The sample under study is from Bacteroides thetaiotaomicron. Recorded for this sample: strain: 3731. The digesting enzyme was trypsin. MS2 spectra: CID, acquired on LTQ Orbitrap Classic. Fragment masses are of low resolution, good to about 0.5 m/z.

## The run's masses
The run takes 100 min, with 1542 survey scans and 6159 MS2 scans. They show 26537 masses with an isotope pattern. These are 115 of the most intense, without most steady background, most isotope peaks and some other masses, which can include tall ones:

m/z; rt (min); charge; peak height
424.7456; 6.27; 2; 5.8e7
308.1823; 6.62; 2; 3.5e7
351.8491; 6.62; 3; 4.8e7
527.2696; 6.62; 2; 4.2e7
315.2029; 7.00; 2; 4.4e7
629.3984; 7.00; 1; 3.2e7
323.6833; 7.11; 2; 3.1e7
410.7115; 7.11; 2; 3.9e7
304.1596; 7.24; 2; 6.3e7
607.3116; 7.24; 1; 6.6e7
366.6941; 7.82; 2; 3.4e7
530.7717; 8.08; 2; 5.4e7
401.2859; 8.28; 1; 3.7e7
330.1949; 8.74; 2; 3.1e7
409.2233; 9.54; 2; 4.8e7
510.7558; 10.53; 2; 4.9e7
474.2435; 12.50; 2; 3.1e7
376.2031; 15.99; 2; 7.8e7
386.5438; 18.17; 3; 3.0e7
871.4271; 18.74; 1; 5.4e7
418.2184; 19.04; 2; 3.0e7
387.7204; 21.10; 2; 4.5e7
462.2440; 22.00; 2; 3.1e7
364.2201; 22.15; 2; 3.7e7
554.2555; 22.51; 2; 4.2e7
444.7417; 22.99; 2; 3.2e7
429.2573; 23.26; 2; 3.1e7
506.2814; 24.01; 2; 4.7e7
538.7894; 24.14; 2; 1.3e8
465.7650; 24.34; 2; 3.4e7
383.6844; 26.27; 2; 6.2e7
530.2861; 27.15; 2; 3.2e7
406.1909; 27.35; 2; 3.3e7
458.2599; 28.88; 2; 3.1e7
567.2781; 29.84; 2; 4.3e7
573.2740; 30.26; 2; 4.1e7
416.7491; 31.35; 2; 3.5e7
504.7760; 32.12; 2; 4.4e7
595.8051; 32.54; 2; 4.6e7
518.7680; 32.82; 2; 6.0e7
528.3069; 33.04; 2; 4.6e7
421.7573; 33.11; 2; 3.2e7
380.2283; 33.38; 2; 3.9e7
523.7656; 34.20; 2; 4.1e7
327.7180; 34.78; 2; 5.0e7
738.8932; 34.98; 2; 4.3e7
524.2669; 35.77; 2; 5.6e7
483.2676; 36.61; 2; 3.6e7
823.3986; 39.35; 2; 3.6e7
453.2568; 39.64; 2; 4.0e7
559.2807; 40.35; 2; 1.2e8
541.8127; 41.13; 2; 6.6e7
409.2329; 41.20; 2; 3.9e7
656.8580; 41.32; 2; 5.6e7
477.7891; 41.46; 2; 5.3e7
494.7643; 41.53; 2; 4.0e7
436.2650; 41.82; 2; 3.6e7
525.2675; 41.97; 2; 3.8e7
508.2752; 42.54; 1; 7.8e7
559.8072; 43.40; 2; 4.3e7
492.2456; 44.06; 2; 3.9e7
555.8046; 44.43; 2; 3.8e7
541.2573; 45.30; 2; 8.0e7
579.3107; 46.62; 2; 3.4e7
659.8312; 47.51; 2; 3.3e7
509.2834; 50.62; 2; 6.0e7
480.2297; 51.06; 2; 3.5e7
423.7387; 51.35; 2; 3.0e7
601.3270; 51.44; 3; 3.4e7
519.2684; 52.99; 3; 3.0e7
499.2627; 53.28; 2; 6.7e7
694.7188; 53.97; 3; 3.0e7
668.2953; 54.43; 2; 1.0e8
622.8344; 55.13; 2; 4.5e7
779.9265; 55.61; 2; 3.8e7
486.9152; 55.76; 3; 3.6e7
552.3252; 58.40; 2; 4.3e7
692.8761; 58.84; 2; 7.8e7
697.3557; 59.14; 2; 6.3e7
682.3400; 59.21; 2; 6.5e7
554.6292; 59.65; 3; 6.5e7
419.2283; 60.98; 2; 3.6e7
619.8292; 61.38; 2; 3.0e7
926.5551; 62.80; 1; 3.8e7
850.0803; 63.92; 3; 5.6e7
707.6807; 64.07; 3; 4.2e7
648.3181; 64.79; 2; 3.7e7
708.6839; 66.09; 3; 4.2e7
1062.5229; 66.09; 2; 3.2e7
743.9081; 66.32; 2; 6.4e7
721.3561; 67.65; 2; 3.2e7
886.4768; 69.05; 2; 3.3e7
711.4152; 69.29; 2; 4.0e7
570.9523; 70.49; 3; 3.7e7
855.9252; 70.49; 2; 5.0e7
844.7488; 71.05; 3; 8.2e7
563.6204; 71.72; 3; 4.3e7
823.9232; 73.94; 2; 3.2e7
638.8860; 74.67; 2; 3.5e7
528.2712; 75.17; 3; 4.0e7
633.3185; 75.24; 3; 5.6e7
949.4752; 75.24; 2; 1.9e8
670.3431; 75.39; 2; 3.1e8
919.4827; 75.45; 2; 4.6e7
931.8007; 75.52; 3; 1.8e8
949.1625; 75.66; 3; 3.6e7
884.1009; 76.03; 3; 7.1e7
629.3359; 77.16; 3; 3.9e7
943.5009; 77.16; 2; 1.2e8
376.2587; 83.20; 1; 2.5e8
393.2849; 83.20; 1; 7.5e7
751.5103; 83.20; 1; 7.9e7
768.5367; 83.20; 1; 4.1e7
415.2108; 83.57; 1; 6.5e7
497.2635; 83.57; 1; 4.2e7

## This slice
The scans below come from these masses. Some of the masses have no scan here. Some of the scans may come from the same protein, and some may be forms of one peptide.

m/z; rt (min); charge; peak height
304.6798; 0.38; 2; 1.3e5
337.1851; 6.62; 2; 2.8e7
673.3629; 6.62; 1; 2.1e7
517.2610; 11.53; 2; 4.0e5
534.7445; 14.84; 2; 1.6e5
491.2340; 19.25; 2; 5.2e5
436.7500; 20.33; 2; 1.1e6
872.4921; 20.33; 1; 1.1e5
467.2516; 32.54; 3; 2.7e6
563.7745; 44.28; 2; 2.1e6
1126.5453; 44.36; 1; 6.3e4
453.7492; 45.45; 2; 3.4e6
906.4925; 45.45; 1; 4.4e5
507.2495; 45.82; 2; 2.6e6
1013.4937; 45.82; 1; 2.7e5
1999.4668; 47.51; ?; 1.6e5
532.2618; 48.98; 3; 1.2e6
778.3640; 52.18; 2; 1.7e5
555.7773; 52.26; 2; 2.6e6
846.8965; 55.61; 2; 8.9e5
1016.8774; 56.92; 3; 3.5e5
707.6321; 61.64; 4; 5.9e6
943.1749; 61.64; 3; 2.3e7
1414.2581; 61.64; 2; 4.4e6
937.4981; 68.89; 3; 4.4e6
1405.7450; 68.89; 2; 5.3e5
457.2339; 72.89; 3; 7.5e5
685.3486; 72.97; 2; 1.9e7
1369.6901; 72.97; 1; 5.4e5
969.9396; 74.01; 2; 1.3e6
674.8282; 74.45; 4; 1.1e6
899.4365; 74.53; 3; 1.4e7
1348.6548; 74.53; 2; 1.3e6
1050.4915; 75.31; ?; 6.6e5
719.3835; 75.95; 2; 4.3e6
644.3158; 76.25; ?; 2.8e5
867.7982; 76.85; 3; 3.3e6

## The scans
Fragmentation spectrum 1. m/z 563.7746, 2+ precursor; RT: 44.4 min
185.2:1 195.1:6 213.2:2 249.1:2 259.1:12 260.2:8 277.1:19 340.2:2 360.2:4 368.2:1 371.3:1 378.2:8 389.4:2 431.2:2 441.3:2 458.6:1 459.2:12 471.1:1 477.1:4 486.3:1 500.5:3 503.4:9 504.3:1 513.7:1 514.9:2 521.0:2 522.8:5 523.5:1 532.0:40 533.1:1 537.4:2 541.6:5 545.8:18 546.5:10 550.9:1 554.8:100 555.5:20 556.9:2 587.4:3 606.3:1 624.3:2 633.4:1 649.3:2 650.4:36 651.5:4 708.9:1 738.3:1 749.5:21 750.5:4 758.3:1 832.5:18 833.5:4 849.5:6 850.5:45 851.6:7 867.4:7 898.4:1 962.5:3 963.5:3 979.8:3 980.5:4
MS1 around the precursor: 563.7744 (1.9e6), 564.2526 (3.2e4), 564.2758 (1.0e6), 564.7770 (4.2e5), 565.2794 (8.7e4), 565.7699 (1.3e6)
Top hit: M[Oxidation]ETVFNEIK
P(correct): 0.99
Runners-up: n/a
Source protein: DUF308 domain-containing protein (KHY35_16980, A0A943HST1)
Fragment ions: a2 249.1, b2-H2O 259.1, y2 260.2, b2 277.1, b3-H2O 360.2, b3 378.2, y3 389.4, b4-H2O 459.2, b4 477.1, y4 503.4, y4 isotope 504.3, precursor-H2O(2+) 554.8, b5 624.3, y5 650.4, y5 isotope 651.5, y6 749.5, y6 isotope 750.5, y7-H2O 832.5, b7-H2O 849.5, y7 850.5, y7 isotope 851.6, b7 867.4, b8-NH3 963.5, b8 980.5

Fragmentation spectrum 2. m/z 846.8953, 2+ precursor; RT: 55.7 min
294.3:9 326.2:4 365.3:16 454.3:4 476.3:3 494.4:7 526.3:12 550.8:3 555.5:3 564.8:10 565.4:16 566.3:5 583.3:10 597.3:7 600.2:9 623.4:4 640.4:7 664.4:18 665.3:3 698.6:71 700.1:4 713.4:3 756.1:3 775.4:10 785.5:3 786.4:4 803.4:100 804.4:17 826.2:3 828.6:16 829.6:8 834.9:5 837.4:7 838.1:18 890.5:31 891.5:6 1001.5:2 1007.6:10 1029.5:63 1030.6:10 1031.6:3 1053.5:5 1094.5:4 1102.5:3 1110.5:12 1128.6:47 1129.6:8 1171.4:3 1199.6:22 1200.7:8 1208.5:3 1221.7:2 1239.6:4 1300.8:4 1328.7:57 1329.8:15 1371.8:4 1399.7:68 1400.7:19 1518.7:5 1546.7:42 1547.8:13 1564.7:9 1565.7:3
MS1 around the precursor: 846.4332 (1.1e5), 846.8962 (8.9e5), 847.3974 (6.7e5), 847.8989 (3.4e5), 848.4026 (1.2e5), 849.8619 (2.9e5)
Top hit: [Gln->pyro-Glu]-QADREGYPEVAEAFK
P(correct): 0.99
Runners-up: n/a
Source protein: NADH peroxidase (rbr3A, A0A0P0FQ19)
Fragment ions: y2 294.3, y3 365.3, b4 454.3, y4-H2O 476.3, y4 494.4, b10(2+) 564.8, y5 565.4, b5 583.3, b6-NH3 623.4, b6 640.4, y6 664.4, y6 isotope 665.3, y12(2+) 698.6, y13(2+) 756.1, y7-H2O or a7 775.4, b7-H2O 785.5, b7-NH3 786.4, b7 803.4, b7 isotope 804.4, precursor-H2O(2+) 838.1, y8 890.5, y8 isotope 891.5, a9 1001.5, b9 1029.5, b9 isotope 1030.6, y9 1053.5, y10 or b10-H2O 1110.5, b10 1128.6, b10 isotope 1129.6, b11 1199.6, b11 isotope 1200.7, y11-H2O 1221.7, y11 1239.6, b12 1328.7, b12 isotope 1329.8, a13 1371.8, b13 1399.7, b13 isotope 1400.7, a14 1518.7, b14 1546.7, b14 isotope 1547.8, y14-NH3 1564.7, y14-NH3 isotope 1565.7

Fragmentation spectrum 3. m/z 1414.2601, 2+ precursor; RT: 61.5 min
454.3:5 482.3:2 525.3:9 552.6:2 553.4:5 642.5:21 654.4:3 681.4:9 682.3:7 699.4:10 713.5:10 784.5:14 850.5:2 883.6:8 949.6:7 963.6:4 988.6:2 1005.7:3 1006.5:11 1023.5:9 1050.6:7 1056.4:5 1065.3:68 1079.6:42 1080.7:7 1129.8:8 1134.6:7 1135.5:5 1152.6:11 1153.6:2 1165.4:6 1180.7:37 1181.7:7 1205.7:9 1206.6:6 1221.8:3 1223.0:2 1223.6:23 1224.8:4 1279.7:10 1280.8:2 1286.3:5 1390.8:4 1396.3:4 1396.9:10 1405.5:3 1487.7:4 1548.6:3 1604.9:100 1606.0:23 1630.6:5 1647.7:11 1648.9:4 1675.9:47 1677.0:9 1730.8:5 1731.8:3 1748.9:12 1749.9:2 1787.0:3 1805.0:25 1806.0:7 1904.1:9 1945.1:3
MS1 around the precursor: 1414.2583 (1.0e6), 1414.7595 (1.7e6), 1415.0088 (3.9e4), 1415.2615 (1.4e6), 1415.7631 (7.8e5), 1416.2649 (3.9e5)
Top hit: QQELAEPQVEAPVEVTPVVAAPVTTPK
P(correct): 0.99
Runners-up: n/a
Source protein: Cell division protein (BatF92_16480, A0A679HFE1)
Fragment ions: b4-NH3 482.3, b5-NH3 553.4, y6 642.5, b6-H2O 681.4, b6 699.4, y7 713.5, y8 784.5, y9 883.6, b9-NH3 1006.5, b9 1023.5, y21(2+) 1065.3, y11 1079.6, y11 isotope 1080.7, y22(2+) 1129.8, b10-H2O 1134.6, b10 1152.6, b10 isotope 1153.6, y12 1180.7, y12 isotope 1181.7, b11-H2O 1205.7, y24(2+) 1221.8, b11 1223.6, b11 isotope 1224.8, y13 1279.7, y13 isotope 1280.8, y25(2+) 1286.3, y14-H2O 1390.8, precursor-H2O(2+) 1405.5, b14 1548.6, y16 1604.9, y16 isotope 1606.0, b15 1647.7, b15 isotope 1648.9, y17 1675.9, y17 isotope 1677.0, b16-H2O 1730.8, b16 1748.9, b16 isotope 1749.9, y18-H2O 1787.0, y18 1805.0, y18 isotope 1806.0, y19 1904.1, b18 1945.1

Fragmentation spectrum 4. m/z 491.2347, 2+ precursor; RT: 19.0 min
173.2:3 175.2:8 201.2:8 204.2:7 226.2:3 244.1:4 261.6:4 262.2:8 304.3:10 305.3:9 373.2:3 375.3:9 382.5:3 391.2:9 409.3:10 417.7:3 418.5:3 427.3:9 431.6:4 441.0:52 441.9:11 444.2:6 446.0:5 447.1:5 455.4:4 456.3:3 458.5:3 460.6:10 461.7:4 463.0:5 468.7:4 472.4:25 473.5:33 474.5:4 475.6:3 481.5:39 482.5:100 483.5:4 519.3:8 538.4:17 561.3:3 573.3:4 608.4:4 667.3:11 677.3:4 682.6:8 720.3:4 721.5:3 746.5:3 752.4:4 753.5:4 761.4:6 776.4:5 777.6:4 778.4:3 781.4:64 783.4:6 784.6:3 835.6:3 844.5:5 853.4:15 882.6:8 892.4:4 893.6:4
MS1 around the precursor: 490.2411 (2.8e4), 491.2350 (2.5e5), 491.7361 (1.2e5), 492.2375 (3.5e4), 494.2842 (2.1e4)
Top hit: VTNEEFSR
P(correct): 0.99
Runners-up: n/a
Source protein: L-threonylcarbamoyladenylate synthase (KQP74_23935, A0AB38UDA2)
Fragment ions: a2 173.2, y1 175.2, b2 201.2, y2 262.2, y6(2+) or y3-H2O 391.2, y3 409.3, b4-NH3 427.3, b4 444.2, precursor-H2O(2+) 482.5, y4 538.4, b5 573.3, y5 667.3, b6 720.3, y6 781.4, y7 882.6

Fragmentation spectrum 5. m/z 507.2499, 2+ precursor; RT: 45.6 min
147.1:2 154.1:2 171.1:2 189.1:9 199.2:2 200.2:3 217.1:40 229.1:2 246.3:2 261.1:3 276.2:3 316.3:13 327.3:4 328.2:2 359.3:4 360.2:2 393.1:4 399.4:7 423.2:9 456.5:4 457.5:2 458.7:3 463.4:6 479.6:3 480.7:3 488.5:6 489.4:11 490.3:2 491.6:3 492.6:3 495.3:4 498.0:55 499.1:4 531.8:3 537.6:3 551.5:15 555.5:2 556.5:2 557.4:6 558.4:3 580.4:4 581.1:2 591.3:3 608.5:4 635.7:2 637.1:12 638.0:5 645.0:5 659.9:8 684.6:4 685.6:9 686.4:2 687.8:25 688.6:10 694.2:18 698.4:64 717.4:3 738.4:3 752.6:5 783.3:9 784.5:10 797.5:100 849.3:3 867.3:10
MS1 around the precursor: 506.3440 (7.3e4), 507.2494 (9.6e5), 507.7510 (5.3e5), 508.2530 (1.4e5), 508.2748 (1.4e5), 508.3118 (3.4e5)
Top hit: SEVFQFEK
P(correct): 0.99
Runners-up: n/a
Source protein: Cupin domain-containing protein (K0H07_22535, A0AAW4ZEQ5)
Fragment ions: y1 147.1, a2 189.1, b2 217.1, y2 276.2, b3 316.3, y3 423.2, b4 463.4, precursor-H2O(2+) 498.0, y4 551.5, b5 591.3, y5 698.4, b6 738.4, y6 797.5

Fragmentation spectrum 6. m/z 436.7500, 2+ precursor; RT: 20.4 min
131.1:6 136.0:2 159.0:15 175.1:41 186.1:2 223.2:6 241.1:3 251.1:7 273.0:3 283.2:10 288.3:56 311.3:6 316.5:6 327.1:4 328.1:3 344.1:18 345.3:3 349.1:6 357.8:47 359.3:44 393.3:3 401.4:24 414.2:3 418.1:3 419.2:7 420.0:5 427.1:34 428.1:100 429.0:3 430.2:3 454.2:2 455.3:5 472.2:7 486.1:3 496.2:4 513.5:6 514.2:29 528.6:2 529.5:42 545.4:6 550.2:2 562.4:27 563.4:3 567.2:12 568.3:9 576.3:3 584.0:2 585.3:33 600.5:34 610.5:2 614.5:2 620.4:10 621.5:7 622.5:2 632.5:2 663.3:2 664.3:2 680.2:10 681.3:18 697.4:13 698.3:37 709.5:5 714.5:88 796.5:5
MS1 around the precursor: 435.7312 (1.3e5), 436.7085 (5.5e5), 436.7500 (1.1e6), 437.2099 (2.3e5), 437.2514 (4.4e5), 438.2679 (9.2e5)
Top hit: SANAQLIR
P(correct): 0.99
Runners-up: n/a
Source protein: Biotin carboxyl carrier protein (cfiA_1, A0A139K8B4)
Fragment ions: a2 131.1, b2 159.0, y1 175.1, b3 273.0, y2 288.3, b4-NH3 327.1, b4 344.1, y6(2+) 357.8, y7(2+) 393.3, y3 401.4, precursor-H2O(2+) 428.1, b5-H2O 454.2, b5-NH3 455.3, b5 472.2, y4 529.5, b6-H2O 567.2, b6 585.3, y5 600.5, b7-H2O 680.2, b7-NH3 681.3, y6-NH3 697.4, b7 698.3, y6 714.5

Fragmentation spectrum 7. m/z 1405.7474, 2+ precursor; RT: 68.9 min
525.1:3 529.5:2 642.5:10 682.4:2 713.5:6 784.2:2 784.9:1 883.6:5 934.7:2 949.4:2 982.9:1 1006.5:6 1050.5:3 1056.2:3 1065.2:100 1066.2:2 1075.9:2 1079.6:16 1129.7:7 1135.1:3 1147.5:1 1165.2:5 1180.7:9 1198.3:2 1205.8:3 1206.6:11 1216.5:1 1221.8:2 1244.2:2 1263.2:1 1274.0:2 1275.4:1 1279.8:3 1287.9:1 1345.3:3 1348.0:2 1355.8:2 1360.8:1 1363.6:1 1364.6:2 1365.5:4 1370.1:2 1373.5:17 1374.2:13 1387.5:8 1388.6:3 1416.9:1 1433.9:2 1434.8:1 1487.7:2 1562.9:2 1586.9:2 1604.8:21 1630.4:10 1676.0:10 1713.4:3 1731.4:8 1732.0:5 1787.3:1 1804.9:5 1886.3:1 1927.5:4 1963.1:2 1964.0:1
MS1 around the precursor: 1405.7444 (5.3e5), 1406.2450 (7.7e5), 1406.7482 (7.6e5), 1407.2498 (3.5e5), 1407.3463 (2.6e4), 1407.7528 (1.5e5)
Compared with scan 3, the neutral mass is about 17.03 Da lighter. Shared peaks include that scan's y11, y12, y13, y16, y17, y18, y21(2+) and y22(2+). Moved by the same mass: scan 3's b9 to 1006.5, b11 to 1206.6, b16 to 1732.0.
Top hit: [Gln->pyro-Glu]-QQELAEPQVEAPVEVTPVVAAPVTTPK
P(correct): 0.99
Runners-up: n/a
Source protein: Cell division protein (BatF92_16480, A0A679HFE1)
Fragment ions: a5 525.1, y6 642.5, y7 713.5, y9 883.6, b9 1006.5, y21-H2O(2+) 1056.2, y21(2+) 1065.2, y11 1079.6, y22(2+) 1129.7, y23(2+) 1165.2, y12 1180.7, b11 1206.6, y13 1279.8, y16 1604.8, y17 1676.0, b16 1732.0, y18 1804.9

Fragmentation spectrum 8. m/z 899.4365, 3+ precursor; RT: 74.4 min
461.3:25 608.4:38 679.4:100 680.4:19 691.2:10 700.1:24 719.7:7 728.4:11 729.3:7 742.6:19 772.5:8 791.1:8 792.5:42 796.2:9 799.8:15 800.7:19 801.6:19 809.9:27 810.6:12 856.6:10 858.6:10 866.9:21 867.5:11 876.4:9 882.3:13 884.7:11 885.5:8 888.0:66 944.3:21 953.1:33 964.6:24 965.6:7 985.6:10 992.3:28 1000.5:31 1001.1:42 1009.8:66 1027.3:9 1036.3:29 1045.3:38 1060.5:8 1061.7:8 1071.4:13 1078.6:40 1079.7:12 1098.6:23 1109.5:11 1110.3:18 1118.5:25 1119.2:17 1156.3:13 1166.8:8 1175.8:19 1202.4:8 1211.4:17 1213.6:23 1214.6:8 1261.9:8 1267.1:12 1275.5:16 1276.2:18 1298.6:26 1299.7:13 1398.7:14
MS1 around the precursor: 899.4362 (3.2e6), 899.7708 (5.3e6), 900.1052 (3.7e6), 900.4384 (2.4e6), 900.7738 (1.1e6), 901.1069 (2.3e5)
Top hit: ANAEGLKDWLDGQGYNATIAFNAEK
P(correct): 0.99
Runners-up: n/a
Source protein: Cell division protein (BatF92_16480, A0A679HFE1)
Fragment ions: y4 461.3, y5 608.4, y6 679.4, y6 isotope 680.4, b13(2+) 700.1, b14-H2O(2+) 719.7, b14(2+) 728.4, y14(2+) 742.6, y15-H2O(2+) 791.1, y7 792.5, b15(2+) 809.9, y16(2+) 856.6, b16(2+) 866.9, b18(2+) 953.1, y9 964.6, y9 isotope 965.6, b9 985.6, b19-H2O(2+) 1000.5, b19(2+) 1009.8, b20(2+) 1045.3, y10-H2O 1060.5, y19(2+) 1071.4, y10 1078.6, y10 isotope 1079.7, b10 1098.6, b21(2+) or y20-H2O(2+) 1118.5, y21(2+) 1156.3, b22-H2O(2+) 1166.8, b22(2+) 1175.8, b23-H2O(2+) 1202.4, b23(2+) 1211.4, b11 1213.6, b11 isotope 1214.6, b24(2+) 1275.5, y12 1298.6, y12 isotope 1299.7, b13 1398.7

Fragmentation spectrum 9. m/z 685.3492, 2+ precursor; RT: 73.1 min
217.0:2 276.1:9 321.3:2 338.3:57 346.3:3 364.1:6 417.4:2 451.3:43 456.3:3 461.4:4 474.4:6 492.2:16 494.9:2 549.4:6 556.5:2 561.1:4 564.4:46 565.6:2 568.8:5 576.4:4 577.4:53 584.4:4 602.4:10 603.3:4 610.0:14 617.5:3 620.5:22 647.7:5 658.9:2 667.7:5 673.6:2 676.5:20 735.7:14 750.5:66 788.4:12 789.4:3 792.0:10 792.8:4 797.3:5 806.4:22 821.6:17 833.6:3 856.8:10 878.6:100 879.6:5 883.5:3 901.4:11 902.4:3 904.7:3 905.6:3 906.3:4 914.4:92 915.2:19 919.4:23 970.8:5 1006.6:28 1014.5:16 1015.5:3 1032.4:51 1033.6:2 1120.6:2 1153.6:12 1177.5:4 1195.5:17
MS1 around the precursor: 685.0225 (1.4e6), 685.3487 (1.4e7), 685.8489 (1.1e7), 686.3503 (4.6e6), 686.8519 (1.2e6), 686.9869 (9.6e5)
Top hit: TDFQGAWLLYR
P(correct): 0.99
Runners-up: n/a
Source protein: Cell division protein (BatF92_16480, A0A679HFE1)
Fragment ions: y2-NH3 321.3, y2 338.3, b3-H2O 346.3, b3 364.1, y3 451.3, b4-H2O 474.4, b4 492.2, b5 549.4, y4 564.4, y4 isotope 565.6, y9(2+) 577.4, b6-H2O 602.4, b6 620.5, precursor-H2O(2+) 676.5, y5 750.5, b7-H2O 788.4, b7 806.4, y6 821.6, y7 878.6, y7 isotope 879.6, b8-H2O 901.4, b8 919.4, y8 1006.6, b9-H2O 1014.5, b9 1032.4, b9 isotope 1033.6, y9 1153.6

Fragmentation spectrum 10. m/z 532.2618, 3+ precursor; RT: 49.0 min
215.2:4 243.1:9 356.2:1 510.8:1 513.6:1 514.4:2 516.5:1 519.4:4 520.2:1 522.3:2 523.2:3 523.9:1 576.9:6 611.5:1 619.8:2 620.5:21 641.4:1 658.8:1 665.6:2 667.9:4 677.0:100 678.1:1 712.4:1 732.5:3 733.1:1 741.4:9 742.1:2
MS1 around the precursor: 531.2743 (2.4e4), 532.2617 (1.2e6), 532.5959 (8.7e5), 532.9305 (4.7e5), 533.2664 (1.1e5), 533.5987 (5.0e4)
Top hit: AGGGVTAYAGLMFSHR
P(correct): 0.70
Runners-up: n/a
Source protein: Uncharacterized protein (KQP59_12170, A0AA46UI25), if the peptide is right
Fragment ions: b4 243.1, y10(2+) 576.9, y12-H2O(2+) 667.9, y12(2+) or y5 677.0

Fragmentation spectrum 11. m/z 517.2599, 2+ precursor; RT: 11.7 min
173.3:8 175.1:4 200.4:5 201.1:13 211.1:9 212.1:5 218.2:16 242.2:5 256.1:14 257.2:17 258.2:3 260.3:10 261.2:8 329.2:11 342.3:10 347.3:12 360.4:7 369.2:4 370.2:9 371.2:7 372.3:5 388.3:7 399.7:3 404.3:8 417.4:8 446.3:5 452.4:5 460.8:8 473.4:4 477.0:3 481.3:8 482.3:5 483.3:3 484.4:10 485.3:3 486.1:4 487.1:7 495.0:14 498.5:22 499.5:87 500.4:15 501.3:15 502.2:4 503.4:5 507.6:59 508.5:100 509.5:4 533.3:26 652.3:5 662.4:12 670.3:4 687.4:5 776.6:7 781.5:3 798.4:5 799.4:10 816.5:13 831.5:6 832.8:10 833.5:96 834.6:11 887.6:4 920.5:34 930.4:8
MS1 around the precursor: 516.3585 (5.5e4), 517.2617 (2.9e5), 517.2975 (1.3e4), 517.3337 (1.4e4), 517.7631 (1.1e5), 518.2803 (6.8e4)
Top hit: LSGNESVEAK
P(correct): 0.99
Runners-up: n/a
Source protein: PCMD domain-containing protein (KQP59_16795, A0AA46U918)
Fragment ions: a2 173.3, b2 201.1, y2 218.2, y3-H2O 329.2, y3 347.3, y8(2+) 417.4, y4 446.3, y9(2+) 460.8, b5 501.3, b5 isotope 502.2, precursor-H2O(2+) 508.5, y5 533.3, y6 662.4, b7-NH3 670.3, b7 687.4, b8-H2O 798.4, b8-NH3 799.4, b8 816.5, y8 833.5, y8 isotope 834.6, b9 887.6, y9 920.5

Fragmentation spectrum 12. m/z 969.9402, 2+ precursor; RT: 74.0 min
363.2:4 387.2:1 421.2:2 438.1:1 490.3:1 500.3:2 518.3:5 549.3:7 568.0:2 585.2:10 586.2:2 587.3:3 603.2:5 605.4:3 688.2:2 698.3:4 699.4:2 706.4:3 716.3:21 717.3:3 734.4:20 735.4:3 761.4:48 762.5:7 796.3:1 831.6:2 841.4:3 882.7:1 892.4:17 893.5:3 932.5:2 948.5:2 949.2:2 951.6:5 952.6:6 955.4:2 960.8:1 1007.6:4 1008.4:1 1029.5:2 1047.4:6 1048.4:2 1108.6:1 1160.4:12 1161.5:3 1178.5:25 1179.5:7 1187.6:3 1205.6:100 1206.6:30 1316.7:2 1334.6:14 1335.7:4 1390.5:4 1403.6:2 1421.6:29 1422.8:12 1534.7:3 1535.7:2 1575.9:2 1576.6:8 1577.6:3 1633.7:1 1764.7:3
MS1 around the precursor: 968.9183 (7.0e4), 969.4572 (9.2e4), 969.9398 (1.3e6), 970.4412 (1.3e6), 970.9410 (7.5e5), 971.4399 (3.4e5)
Top hit: GVTFISEPTDMPDWGMR
P(correct): 0.99
Runners-up: n/a
Source protein: Glyoxalase (BatF92_18970, A0A679HJU1)
Fragment ions: y3 363.2, b4-H2O 387.2, b5-H2O 500.3, b5 518.3, y4 549.3, b6-H2O 587.3, b6 605.4, a7 706.4, b7-H2O 716.3, b7-H2O isotope 717.3, b7 734.4, b7 isotope 735.4, y6 761.4, y6 isotope 762.5, y14(2+) 841.4, y7 892.4, y7 isotope 893.5, b9 932.5, y8 1007.6, y8 isotope 1008.4, b10-H2O 1029.5, b10 1047.4, b10 isotope 1048.4, b11-H2O 1160.4, b11-H2O isotope 1161.5, b11 1178.5, b11 isotope 1179.5, y10-H2O 1187.6, y10 1205.6, y10 isotope 1206.6, y11-H2O 1316.7, y11 1334.6, y11 isotope 1335.7, b13 1390.5, y12-H2O 1403.6, y12 1421.6, y12 isotope 1422.8, y13 1534.7, y13 isotope 1535.7, b14 1576.6, b14 isotope 1577.6, b15 1633.7

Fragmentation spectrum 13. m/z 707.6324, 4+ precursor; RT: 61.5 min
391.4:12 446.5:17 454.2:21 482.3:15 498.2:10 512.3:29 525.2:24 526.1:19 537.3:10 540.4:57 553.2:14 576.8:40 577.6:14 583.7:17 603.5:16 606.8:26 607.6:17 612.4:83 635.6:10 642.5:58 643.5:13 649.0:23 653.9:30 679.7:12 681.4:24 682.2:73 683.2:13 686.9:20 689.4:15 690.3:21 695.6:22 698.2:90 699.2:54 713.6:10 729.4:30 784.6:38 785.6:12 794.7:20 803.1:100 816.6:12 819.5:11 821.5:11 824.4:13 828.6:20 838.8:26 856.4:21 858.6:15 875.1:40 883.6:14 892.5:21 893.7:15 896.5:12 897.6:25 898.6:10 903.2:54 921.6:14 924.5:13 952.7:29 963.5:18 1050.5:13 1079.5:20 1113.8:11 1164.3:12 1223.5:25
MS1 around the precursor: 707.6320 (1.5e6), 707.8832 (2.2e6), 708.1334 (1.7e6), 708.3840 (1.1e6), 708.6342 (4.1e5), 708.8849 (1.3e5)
The same neutral mass as scan 3, in a different charge state and at about the same time. Shared peaks include that scan's b11, y6, y7, y8, y9 and y11.
Top hit: QQELAEPQVEAPVEVTPVVAAPVTTPK
P(correct): 0.90
Runners-up: n/a
Source protein: Cell division protein (BatF92_16480, A0A679HFE1)
Fragment ions: b4-NH3 482.3, y11(2+) 540.4, b5-NH3 553.2, b11(2+) 612.4, y6 642.5, y6 isotope 643.5, b6-H2O 681.4, y7 713.6, y8 784.6, y8 isotope 785.6, y16(2+) 803.1, b15(2+) 824.4, y17(2+) 838.8, b16(2+) 875.1, y9 883.6, y18(2+) 903.2, b8 924.5, y19(2+) 952.7, y11 1079.5, b11 1223.5

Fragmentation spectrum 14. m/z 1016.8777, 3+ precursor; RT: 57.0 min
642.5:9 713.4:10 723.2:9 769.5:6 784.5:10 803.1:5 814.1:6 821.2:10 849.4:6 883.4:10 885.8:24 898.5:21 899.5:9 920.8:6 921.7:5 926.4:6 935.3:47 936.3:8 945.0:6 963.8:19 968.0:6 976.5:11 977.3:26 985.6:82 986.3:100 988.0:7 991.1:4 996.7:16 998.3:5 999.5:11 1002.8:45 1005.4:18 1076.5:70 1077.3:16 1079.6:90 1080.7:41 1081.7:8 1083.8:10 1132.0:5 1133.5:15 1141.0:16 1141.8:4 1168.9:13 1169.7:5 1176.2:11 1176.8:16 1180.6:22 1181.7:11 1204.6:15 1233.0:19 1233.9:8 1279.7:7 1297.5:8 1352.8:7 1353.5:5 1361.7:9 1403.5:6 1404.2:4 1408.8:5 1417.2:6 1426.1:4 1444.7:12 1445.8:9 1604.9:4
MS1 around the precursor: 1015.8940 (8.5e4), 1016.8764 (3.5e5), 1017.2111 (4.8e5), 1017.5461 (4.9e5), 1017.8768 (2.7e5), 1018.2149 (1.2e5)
Against scan 3, the neutral mass is about 221.11 Da heavier. Recurring here: scan 3's y6, y7, y8, y9, y11, y12, y13 and y16. Moved by the same mass, divided by the ion's charge: scan 3's b11 to 1444.7 (b13 here), y21(2+) to 1176.2 (y23(2+) here).
Top hit: AKQQELAEPQVEAPVEVTPVVAAPVTTPK + a sodium ion in place of a proton (+21.982 Da) (site open)
P(correct): 0.90
Runners-up: n/a
Source protein: Cell division protein (BatF92_16480, A0A679HFE1)
Fragment ions: y6 642.5, y7 713.4, b13(2+) 723.2, b7 769.5, y8 784.5, y16(2+) 803.1, b15(2+) 821.2, y9 883.4, b16(2+) 885.8, b8 898.5, b8 isotope 899.5, b17(2+) 935.3, y19(2+) 963.8, b18-H2O(2+) 976.5, b18(2+) 985.6, y21(2+) 1076.5, y11 1079.6, y11 isotope 1080.7, b20(2+) 1083.8, b21(2+) 1133.5, y22(2+) 1141.0, b22(2+) 1168.9, y23(2+) 1176.2, y12 1180.6, y12 isotope 1181.7, b11-H2O or b23(2+) 1204.6, y24(2+) 1233.0, y13 1279.7, y25(2+) 1297.5, y26(2+) 1361.7, b27(2+) 1403.5, y14 1408.8, b13 1444.7, b13 isotope 1445.8, y16 1604.9

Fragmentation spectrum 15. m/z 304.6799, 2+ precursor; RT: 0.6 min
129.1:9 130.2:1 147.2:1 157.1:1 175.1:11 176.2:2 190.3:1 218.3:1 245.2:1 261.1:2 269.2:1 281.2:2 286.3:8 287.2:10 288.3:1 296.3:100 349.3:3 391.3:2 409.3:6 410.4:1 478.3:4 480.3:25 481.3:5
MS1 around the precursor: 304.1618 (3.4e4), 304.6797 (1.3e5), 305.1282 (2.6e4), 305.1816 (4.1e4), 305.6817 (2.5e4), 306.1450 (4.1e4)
Top hit: not identified

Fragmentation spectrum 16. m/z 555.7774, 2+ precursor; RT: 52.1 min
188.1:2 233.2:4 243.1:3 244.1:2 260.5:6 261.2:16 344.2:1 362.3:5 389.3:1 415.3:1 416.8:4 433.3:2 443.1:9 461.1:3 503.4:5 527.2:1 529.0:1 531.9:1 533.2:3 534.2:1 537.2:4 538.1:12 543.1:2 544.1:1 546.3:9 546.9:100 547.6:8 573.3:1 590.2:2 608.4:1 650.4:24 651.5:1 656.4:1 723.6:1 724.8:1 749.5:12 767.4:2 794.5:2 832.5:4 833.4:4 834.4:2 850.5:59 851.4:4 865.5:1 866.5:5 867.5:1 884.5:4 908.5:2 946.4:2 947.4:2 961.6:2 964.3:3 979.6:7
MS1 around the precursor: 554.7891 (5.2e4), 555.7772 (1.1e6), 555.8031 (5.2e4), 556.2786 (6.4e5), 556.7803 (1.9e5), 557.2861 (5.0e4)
Compared with scan 1, this peptide measures about 15.99 Da lighter. Recurring here: that scan's y2, y4, y5, y6 and y7. Moved by the same mass: scan 1's b2 to 261.2, b3 to 362.3, b4 to 461.1, b7 to 851.4.
Top hit: METVFNEIK
P(correct): 0.99
Runners-up: n/a
Source protein: DUF308 domain-containing protein (KHY35_16980, A0A943HST1)
Fragment ions: a2 233.2, b2-H2O 243.1, y2 260.5, b2 261.2, b3 362.3, y7-H2O(2+) 416.8, b4 461.1, y4 503.4, precursor-H2O(2+) 546.9, precursor-NH3(2+) 547.6, y5 650.4, y5 isotope 651.5, y6 749.5, y7-H2O 832.5, y7 850.5, b7 851.4, b8-NH3 947.4, y8 979.6

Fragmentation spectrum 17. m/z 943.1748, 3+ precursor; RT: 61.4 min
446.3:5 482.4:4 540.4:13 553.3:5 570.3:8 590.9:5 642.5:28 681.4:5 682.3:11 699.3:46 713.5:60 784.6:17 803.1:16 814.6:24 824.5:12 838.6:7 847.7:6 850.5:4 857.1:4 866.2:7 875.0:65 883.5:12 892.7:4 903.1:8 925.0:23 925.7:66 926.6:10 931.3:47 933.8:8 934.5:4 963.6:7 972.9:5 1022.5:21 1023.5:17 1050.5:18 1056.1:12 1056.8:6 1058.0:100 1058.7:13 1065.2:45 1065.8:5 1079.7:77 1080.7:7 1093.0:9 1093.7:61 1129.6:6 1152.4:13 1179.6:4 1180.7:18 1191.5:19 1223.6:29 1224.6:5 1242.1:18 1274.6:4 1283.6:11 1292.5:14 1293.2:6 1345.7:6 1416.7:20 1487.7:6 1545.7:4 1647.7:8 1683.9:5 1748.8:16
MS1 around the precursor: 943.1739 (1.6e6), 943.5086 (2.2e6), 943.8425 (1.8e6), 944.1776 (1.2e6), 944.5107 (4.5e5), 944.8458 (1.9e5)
Same neutral mass as scan 13, in a different charge state and at about the same time. Shared peaks include scan 13's y7, y8, y9, y11, y11(2+), y16(2+), y17(2+) and y18(2+).
Top hit: QQELAEPQVEAPVEVTPVVAAPVTTPK
P(correct): 0.90
Runners-up: n/a
Source protein: Cell division protein (BatF92_16480, A0A679HFE1)
Fragment ions: y4 446.3, y11(2+) 540.4, b5-NH3 553.3, b5 570.3, y12(2+) 590.9, y6 642.5, b6-H2O 681.4, b6-NH3 682.3, b6 699.3, y7 713.5, y8 784.6, y16(2+) 803.1, b15(2+) 824.5, y17(2+) 838.6, b16-H2O(2+) 866.2, b16(2+) 875.0, y9 883.5, y18(2+) 903.1, b18(2+) 972.9, b19(2+) 1022.5, y21-H2O(2+) 1056.1, b20(2+) 1058.0, y21(2+) 1065.2, y11 1079.7, y11 isotope 1080.7, b21(2+) 1093.7, y22(2+) 1129.6, b10 1152.4, y12 1180.7, b23(2+) 1191.5, b11 1223.6, b11 isotope 1224.6, b24(2+) 1242.1, b25(2+) 1292.5, b15 1647.7, b16 1748.8

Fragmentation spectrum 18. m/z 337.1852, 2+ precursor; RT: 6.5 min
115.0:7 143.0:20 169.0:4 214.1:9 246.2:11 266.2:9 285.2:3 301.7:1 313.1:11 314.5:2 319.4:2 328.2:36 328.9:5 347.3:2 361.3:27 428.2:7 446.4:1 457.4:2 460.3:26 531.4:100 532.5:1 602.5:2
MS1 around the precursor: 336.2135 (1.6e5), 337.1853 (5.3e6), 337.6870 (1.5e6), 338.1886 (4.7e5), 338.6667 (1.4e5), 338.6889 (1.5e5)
Top hit: AAAVDAR
P(correct): 0.99
Runners-up: n/a
Source protein: Cell division protein (BatF92_16480, A0A679HFE1)
Fragment ions: a2 115.0, b2 143.0, b3 214.1, y2 246.2, y5(2+) 266.2, a4 285.2, b4 313.1, precursor-H2O(2+) 328.2, y3 361.3, b5 428.2, y4 460.3, y5 531.4, y5 isotope 532.5, y6 602.5

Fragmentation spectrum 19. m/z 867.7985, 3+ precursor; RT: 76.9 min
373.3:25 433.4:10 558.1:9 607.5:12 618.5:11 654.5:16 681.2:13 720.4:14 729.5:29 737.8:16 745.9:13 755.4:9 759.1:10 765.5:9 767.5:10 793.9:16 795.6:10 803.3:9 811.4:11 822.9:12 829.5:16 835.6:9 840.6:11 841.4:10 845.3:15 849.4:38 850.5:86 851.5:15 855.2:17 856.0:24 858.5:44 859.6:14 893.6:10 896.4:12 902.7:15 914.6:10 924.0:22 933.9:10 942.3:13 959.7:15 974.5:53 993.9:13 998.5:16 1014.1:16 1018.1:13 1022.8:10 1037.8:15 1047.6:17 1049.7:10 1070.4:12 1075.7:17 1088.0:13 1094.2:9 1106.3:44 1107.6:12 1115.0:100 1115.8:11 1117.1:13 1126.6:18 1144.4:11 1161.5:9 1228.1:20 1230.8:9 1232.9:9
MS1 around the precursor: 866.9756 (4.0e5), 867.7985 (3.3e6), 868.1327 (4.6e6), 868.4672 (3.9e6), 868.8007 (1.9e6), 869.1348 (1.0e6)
Top hit: TLYLRDPEENLIELFTPLAPEK
P(correct): 0.90
Runners-up: n/a
Source protein: Glyoxalase (BatF92_18970, A0A679HJU1)
Fragment ions: y3 373.3, y6 654.5, b12(2+) 729.5, y7 755.4, b14(2+) 850.5, y8 902.7, b15(2+) 924.0, b16(2+) 974.5, b19-H2O(2+) 1106.3, b19(2+) 1115.0

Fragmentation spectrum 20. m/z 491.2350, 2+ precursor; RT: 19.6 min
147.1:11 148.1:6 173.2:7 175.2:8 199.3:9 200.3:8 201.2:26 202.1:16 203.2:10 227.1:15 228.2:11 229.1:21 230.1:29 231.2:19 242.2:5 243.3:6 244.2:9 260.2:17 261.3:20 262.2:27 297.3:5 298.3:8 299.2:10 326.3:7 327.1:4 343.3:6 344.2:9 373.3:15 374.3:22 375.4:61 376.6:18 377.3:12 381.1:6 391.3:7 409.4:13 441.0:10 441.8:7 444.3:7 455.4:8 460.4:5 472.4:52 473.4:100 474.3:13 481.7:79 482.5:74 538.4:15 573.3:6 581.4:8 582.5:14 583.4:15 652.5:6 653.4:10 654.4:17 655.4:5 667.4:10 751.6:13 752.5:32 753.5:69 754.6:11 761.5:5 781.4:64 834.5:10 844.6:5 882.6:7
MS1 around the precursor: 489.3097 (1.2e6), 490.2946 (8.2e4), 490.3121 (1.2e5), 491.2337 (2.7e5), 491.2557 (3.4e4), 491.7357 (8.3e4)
Same precursor as scan 4. The peaks in common include that scan's b5, y1, y2, y3, y4, y5, y6 and y7.
Top hit: VTNEEFSR
P(correct): 0.99
Runners-up: n/a
Source protein: L-threonylcarbamoyladenylate synthase (KQP74_23935, A0AB38UDA2)
Fragment ions: a2 173.2, y1 175.2, b2 201.2, y2-H2O 244.2, y2 262.2, b3-H2O 297.3, b3-NH3 298.3, y3 409.4, b4 444.3, y4 538.4, b5 573.3, y5 667.4, y6 781.4, y7 882.6

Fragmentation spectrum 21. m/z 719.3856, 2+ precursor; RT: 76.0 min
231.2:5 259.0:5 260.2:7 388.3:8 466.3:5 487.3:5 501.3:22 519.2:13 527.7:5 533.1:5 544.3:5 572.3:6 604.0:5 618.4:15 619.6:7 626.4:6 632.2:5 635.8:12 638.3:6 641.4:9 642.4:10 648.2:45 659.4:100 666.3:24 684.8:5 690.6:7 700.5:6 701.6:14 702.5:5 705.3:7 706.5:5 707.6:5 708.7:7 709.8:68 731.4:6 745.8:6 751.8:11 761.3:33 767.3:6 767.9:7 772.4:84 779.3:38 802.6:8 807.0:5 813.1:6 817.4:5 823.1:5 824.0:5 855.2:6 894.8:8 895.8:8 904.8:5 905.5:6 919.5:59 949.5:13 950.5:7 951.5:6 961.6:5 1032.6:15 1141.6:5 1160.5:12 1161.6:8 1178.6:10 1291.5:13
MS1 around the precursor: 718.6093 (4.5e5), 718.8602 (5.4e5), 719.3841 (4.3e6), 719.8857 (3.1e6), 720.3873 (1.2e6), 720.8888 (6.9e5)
Top hit: EFELFIN[Deamidated]GNILK
P(correct): 0.99
Runners-up: n/a
Source protein: Calycin-like domain-containing protein (PO127_16420, A0AAP3SH00)
Fragment ions: y2 260.2, b3-H2O 388.3, y4 487.3, b4-H2O 501.3, b4 519.2, y5 544.3, a5 638.3, y6-H2O 641.4, y6-NH3 642.4, b5-H2O 648.2, y6 659.4, b5 666.3, b6-H2O 761.3, y7 772.4, b6 779.3, y8 919.5, b8 951.5, y9 1032.6, b10-H2O 1160.5, b10 1178.6, b11 1291.5

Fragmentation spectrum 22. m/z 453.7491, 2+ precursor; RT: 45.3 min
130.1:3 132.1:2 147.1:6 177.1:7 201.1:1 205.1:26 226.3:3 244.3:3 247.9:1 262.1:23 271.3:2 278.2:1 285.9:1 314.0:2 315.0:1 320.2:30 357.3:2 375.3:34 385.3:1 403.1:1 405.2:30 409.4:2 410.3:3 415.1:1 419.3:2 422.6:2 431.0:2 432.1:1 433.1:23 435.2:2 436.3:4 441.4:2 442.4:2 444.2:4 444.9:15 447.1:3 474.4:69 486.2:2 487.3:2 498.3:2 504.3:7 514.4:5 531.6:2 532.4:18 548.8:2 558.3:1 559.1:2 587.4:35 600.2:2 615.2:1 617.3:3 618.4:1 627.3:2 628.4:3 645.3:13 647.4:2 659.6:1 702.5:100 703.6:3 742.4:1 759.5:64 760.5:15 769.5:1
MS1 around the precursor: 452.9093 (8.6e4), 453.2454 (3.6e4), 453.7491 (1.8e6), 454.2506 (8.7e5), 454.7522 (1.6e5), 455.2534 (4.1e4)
Top hit: FGDIVIDK
P(correct): 0.99
Runners-up: n/a
Source protein: Calycin-like domain-containing protein (PO127_16420, A0AAP3SH00)
Fragment ions: y1-NH3 130.1, y1 147.1, a2 177.1, b2 205.1, y2 262.1, b3 320.2, y3 375.3, b4 433.1, precursor-H2O(2+) 444.9, y4 474.4, b5-H2O 514.4, b5 532.4, y5 587.4, b6-H2O 627.3, b6-NH3 628.4, b6 645.3, y6 702.5, y6 isotope 703.6, y7 759.5

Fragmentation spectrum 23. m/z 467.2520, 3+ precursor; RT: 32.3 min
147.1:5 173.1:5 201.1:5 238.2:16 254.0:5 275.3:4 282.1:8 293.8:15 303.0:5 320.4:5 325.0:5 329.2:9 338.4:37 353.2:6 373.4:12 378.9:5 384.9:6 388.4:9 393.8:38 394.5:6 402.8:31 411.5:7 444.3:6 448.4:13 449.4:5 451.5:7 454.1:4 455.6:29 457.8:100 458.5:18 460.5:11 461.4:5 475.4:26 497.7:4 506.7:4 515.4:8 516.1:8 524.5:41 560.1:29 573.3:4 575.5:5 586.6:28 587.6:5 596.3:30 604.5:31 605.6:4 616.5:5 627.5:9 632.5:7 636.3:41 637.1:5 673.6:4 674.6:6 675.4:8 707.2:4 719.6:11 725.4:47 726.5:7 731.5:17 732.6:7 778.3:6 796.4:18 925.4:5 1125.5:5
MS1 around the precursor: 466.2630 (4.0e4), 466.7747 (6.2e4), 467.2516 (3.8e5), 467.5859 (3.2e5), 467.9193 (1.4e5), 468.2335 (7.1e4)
Top hit: unknown

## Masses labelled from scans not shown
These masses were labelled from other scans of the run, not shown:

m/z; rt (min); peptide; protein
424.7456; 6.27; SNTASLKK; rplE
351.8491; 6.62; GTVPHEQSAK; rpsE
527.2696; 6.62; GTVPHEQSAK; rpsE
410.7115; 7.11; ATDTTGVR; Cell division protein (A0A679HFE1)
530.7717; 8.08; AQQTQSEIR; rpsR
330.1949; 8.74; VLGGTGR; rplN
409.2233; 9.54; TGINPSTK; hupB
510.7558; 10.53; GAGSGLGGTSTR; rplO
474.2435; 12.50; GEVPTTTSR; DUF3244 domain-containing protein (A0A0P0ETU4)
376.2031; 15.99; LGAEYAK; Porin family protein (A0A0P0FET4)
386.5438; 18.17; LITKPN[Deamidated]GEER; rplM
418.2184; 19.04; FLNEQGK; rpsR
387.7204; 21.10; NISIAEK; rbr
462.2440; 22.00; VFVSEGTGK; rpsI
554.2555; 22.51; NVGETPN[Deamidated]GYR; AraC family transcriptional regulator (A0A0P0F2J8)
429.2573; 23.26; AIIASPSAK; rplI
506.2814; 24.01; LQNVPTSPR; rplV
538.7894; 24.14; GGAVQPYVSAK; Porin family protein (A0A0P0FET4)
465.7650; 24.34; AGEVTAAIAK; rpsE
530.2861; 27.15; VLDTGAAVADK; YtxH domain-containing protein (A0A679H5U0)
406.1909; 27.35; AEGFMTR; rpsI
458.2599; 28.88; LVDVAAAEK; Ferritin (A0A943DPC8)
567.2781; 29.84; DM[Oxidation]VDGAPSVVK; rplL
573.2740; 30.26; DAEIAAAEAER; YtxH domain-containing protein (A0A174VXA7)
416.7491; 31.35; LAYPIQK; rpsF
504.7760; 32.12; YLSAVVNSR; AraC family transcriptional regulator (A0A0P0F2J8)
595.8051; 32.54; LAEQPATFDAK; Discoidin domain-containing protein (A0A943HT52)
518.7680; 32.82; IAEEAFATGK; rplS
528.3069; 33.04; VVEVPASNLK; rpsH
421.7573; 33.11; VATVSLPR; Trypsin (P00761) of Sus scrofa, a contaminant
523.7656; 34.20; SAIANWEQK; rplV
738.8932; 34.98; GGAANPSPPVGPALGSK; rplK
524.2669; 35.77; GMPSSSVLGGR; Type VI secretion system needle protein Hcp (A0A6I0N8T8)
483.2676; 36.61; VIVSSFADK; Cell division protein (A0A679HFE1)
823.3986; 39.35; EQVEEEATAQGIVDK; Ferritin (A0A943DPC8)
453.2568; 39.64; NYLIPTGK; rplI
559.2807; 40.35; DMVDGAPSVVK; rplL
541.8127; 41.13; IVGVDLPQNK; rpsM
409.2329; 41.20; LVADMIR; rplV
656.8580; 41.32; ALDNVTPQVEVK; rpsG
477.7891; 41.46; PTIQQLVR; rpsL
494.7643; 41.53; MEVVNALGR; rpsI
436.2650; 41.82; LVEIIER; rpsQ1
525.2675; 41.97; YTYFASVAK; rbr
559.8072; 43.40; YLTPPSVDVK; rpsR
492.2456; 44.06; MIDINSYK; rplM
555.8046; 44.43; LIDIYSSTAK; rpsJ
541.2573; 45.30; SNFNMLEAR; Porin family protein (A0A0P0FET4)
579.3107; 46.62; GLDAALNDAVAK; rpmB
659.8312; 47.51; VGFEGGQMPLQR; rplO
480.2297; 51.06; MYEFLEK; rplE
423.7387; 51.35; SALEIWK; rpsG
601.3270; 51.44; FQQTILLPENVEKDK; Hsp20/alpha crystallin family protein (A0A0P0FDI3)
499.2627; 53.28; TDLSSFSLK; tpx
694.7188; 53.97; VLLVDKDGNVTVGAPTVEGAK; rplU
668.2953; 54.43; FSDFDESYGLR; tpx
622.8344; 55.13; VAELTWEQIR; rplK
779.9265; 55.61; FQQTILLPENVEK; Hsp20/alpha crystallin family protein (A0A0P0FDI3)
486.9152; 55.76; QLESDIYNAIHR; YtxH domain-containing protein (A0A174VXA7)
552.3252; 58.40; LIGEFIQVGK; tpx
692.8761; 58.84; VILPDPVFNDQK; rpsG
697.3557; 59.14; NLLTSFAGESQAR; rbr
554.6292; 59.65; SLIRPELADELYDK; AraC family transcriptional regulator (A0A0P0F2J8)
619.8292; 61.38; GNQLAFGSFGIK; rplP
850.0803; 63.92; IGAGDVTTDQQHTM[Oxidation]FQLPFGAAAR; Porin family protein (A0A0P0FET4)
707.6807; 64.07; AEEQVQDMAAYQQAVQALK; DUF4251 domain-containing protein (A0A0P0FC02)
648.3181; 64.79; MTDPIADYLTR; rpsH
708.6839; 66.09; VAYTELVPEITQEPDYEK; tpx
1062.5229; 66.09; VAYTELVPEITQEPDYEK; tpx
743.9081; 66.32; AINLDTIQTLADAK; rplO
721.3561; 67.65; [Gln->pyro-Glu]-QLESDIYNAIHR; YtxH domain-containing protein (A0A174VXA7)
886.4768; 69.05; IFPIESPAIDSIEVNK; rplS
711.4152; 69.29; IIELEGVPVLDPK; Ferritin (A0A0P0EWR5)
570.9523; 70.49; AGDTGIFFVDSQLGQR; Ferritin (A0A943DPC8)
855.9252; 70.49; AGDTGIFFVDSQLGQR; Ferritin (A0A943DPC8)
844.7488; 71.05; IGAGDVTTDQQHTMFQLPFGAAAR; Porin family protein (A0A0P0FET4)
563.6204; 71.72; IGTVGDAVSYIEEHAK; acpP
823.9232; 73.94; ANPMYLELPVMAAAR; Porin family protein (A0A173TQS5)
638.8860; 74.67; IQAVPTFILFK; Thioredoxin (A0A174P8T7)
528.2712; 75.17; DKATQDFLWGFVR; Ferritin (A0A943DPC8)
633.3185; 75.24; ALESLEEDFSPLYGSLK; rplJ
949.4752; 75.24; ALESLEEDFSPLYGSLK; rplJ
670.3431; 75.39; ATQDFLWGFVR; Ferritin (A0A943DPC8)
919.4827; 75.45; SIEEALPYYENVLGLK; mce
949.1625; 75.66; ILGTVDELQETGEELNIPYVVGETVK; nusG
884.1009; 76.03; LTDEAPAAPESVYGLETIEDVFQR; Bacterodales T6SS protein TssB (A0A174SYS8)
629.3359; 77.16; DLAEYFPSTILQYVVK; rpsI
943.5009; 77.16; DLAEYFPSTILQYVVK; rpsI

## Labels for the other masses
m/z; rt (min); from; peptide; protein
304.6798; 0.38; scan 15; no label; -
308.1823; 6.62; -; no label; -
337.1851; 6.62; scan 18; AAAVDAR; Cell division protein (A0A679HFE1)
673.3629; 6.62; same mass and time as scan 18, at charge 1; AAAVDAR; Cell division protein (A0A679HFE1)
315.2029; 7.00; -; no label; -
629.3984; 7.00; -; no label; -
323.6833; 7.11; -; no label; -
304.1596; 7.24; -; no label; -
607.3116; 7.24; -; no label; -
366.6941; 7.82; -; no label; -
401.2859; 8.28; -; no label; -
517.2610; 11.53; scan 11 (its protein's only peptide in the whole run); LSGNESVEAK; PCMD domain-containing protein (A0AA46U918) (rests on one peptide)
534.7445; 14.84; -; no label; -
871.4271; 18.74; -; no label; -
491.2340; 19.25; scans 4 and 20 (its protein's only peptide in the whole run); VTNEEFSR; L-threonylcarbamoyladenylate synthase (A0AB38UDA2) (rests on one peptide)
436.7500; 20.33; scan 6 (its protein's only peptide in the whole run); SANAQLIR; Biotin carboxyl carrier protein (A0A139K8B4) (rests on one peptide)
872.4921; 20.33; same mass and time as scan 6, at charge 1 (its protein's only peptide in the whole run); SANAQLIR; Biotin carboxyl carrier protein (A0A139K8B4) (rests on one peptide)
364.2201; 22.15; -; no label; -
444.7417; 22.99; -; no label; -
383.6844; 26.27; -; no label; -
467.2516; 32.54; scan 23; no label; -
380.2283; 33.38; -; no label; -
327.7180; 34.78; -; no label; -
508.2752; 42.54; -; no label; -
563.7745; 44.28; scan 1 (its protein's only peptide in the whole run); M[Oxidation]ETVFNEIK; DUF308 domain-containing protein (A0A943HST1) (rests on one peptide)
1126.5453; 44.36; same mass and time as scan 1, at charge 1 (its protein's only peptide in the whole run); M[Oxidation]ETVFNEIK; DUF308 domain-containing protein (A0A943HST1) (rests on one peptide)
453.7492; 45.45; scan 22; FGDIVIDK; Calycin-like domain-containing protein (A0AAP3SH00)
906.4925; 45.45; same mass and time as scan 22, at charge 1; FGDIVIDK; Calycin-like domain-containing protein (A0AAP3SH00)
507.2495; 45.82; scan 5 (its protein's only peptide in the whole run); SEVFQFEK; Cupin domain-containing protein (A0AAW4ZEQ5) (rests on one peptide)
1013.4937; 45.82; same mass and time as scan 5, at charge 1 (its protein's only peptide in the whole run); SEVFQFEK; Cupin domain-containing protein (A0AAW4ZEQ5) (rests on one peptide)
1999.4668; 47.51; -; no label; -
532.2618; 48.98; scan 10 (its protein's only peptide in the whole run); AGGGVTAYAGLMFSHR (uncertain); Uncharacterized protein (A0AA46UI25), if the peptide is right (rests on one peptide)
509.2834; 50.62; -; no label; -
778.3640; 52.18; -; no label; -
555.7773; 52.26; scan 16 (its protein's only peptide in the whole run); METVFNEIK; DUF308 domain-containing protein (A0A943HST1) (rests on one peptide)
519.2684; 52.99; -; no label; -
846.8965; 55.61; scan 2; [Gln->pyro-Glu]-QADREGYPEVAEAFK; rbr3A
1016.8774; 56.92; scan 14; AKQQELAEPQVEAPVEVTPVVAAPVTTPK with a sodium ion in place of a proton (+21.982 Da); the site is not settled; Cell division protein (A0A679HFE1)
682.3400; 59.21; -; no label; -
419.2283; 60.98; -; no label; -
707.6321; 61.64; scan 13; QQELAEPQVEAPVEVTPVVAAPVTTPK; Cell division protein (A0A679HFE1)
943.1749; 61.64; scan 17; QQELAEPQVEAPVEVTPVVAAPVTTPK; Cell division protein (A0A679HFE1)
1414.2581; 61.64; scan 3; QQELAEPQVEAPVEVTPVVAAPVTTPK; Cell division protein (A0A679HFE1)
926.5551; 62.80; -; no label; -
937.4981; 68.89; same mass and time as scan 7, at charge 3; [Gln->pyro-Glu]-QQELAEPQVEAPVEVTPVVAAPVTTPK; Cell division protein (A0A679HFE1)
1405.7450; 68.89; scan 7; [Gln->pyro-Glu]-QQELAEPQVEAPVEVTPVVAAPVTTPK; Cell division protein (A0A679HFE1)
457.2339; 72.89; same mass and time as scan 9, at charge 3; TDFQGAWLLYR; Cell division protein (A0A679HFE1)
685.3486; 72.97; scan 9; TDFQGAWLLYR; Cell division protein (A0A679HFE1)
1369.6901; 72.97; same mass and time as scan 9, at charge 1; TDFQGAWLLYR; Cell division protein (A0A679HFE1)
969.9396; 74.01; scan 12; GVTFISEPTDMPDWGMR; Glyoxalase (A0A679HJU1)
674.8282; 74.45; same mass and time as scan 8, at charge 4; ANAEGLKDWLDGQGYNATIAFNAEK; Cell division protein (A0A679HFE1)
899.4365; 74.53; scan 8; ANAEGLKDWLDGQGYNATIAFNAEK; Cell division protein (A0A679HFE1)
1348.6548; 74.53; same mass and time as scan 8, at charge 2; ANAEGLKDWLDGQGYNATIAFNAEK; Cell division protein (A0A679HFE1)
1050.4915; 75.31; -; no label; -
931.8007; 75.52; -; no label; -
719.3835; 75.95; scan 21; EFELFIN[Deamidated]GNILK; Calycin-like domain-containing protein (A0AAP3SH00)
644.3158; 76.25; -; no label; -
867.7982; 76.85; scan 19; TLYLRDPEENLIELFTPLAPEK; Glyoxalase (A0A679HJU1)
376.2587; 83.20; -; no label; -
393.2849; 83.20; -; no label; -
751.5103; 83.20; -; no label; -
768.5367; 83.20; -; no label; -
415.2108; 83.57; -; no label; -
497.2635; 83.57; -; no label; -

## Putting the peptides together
- Scans 3, 7, 8, 9, 13, 14, 17 and 18: 5 peptides of Cell division protein (BatF92_16480, A0A679HFE1). These scans cover residues 36-64, 99-123, 137-143 and 154-164 of its 166 residues.
- Scans 12 and 19: 2 peptides of Glyoxalase (BatF92_18970, A0A679HJU1). These scans cover residues 96-134 of its 147 residues.
- Scans 21 and 22: 2 peptides of Calycin-like domain-containing protein (PO127_16420, A0AAP3SH00). These scans cover residues 94-113 of its 187 residues.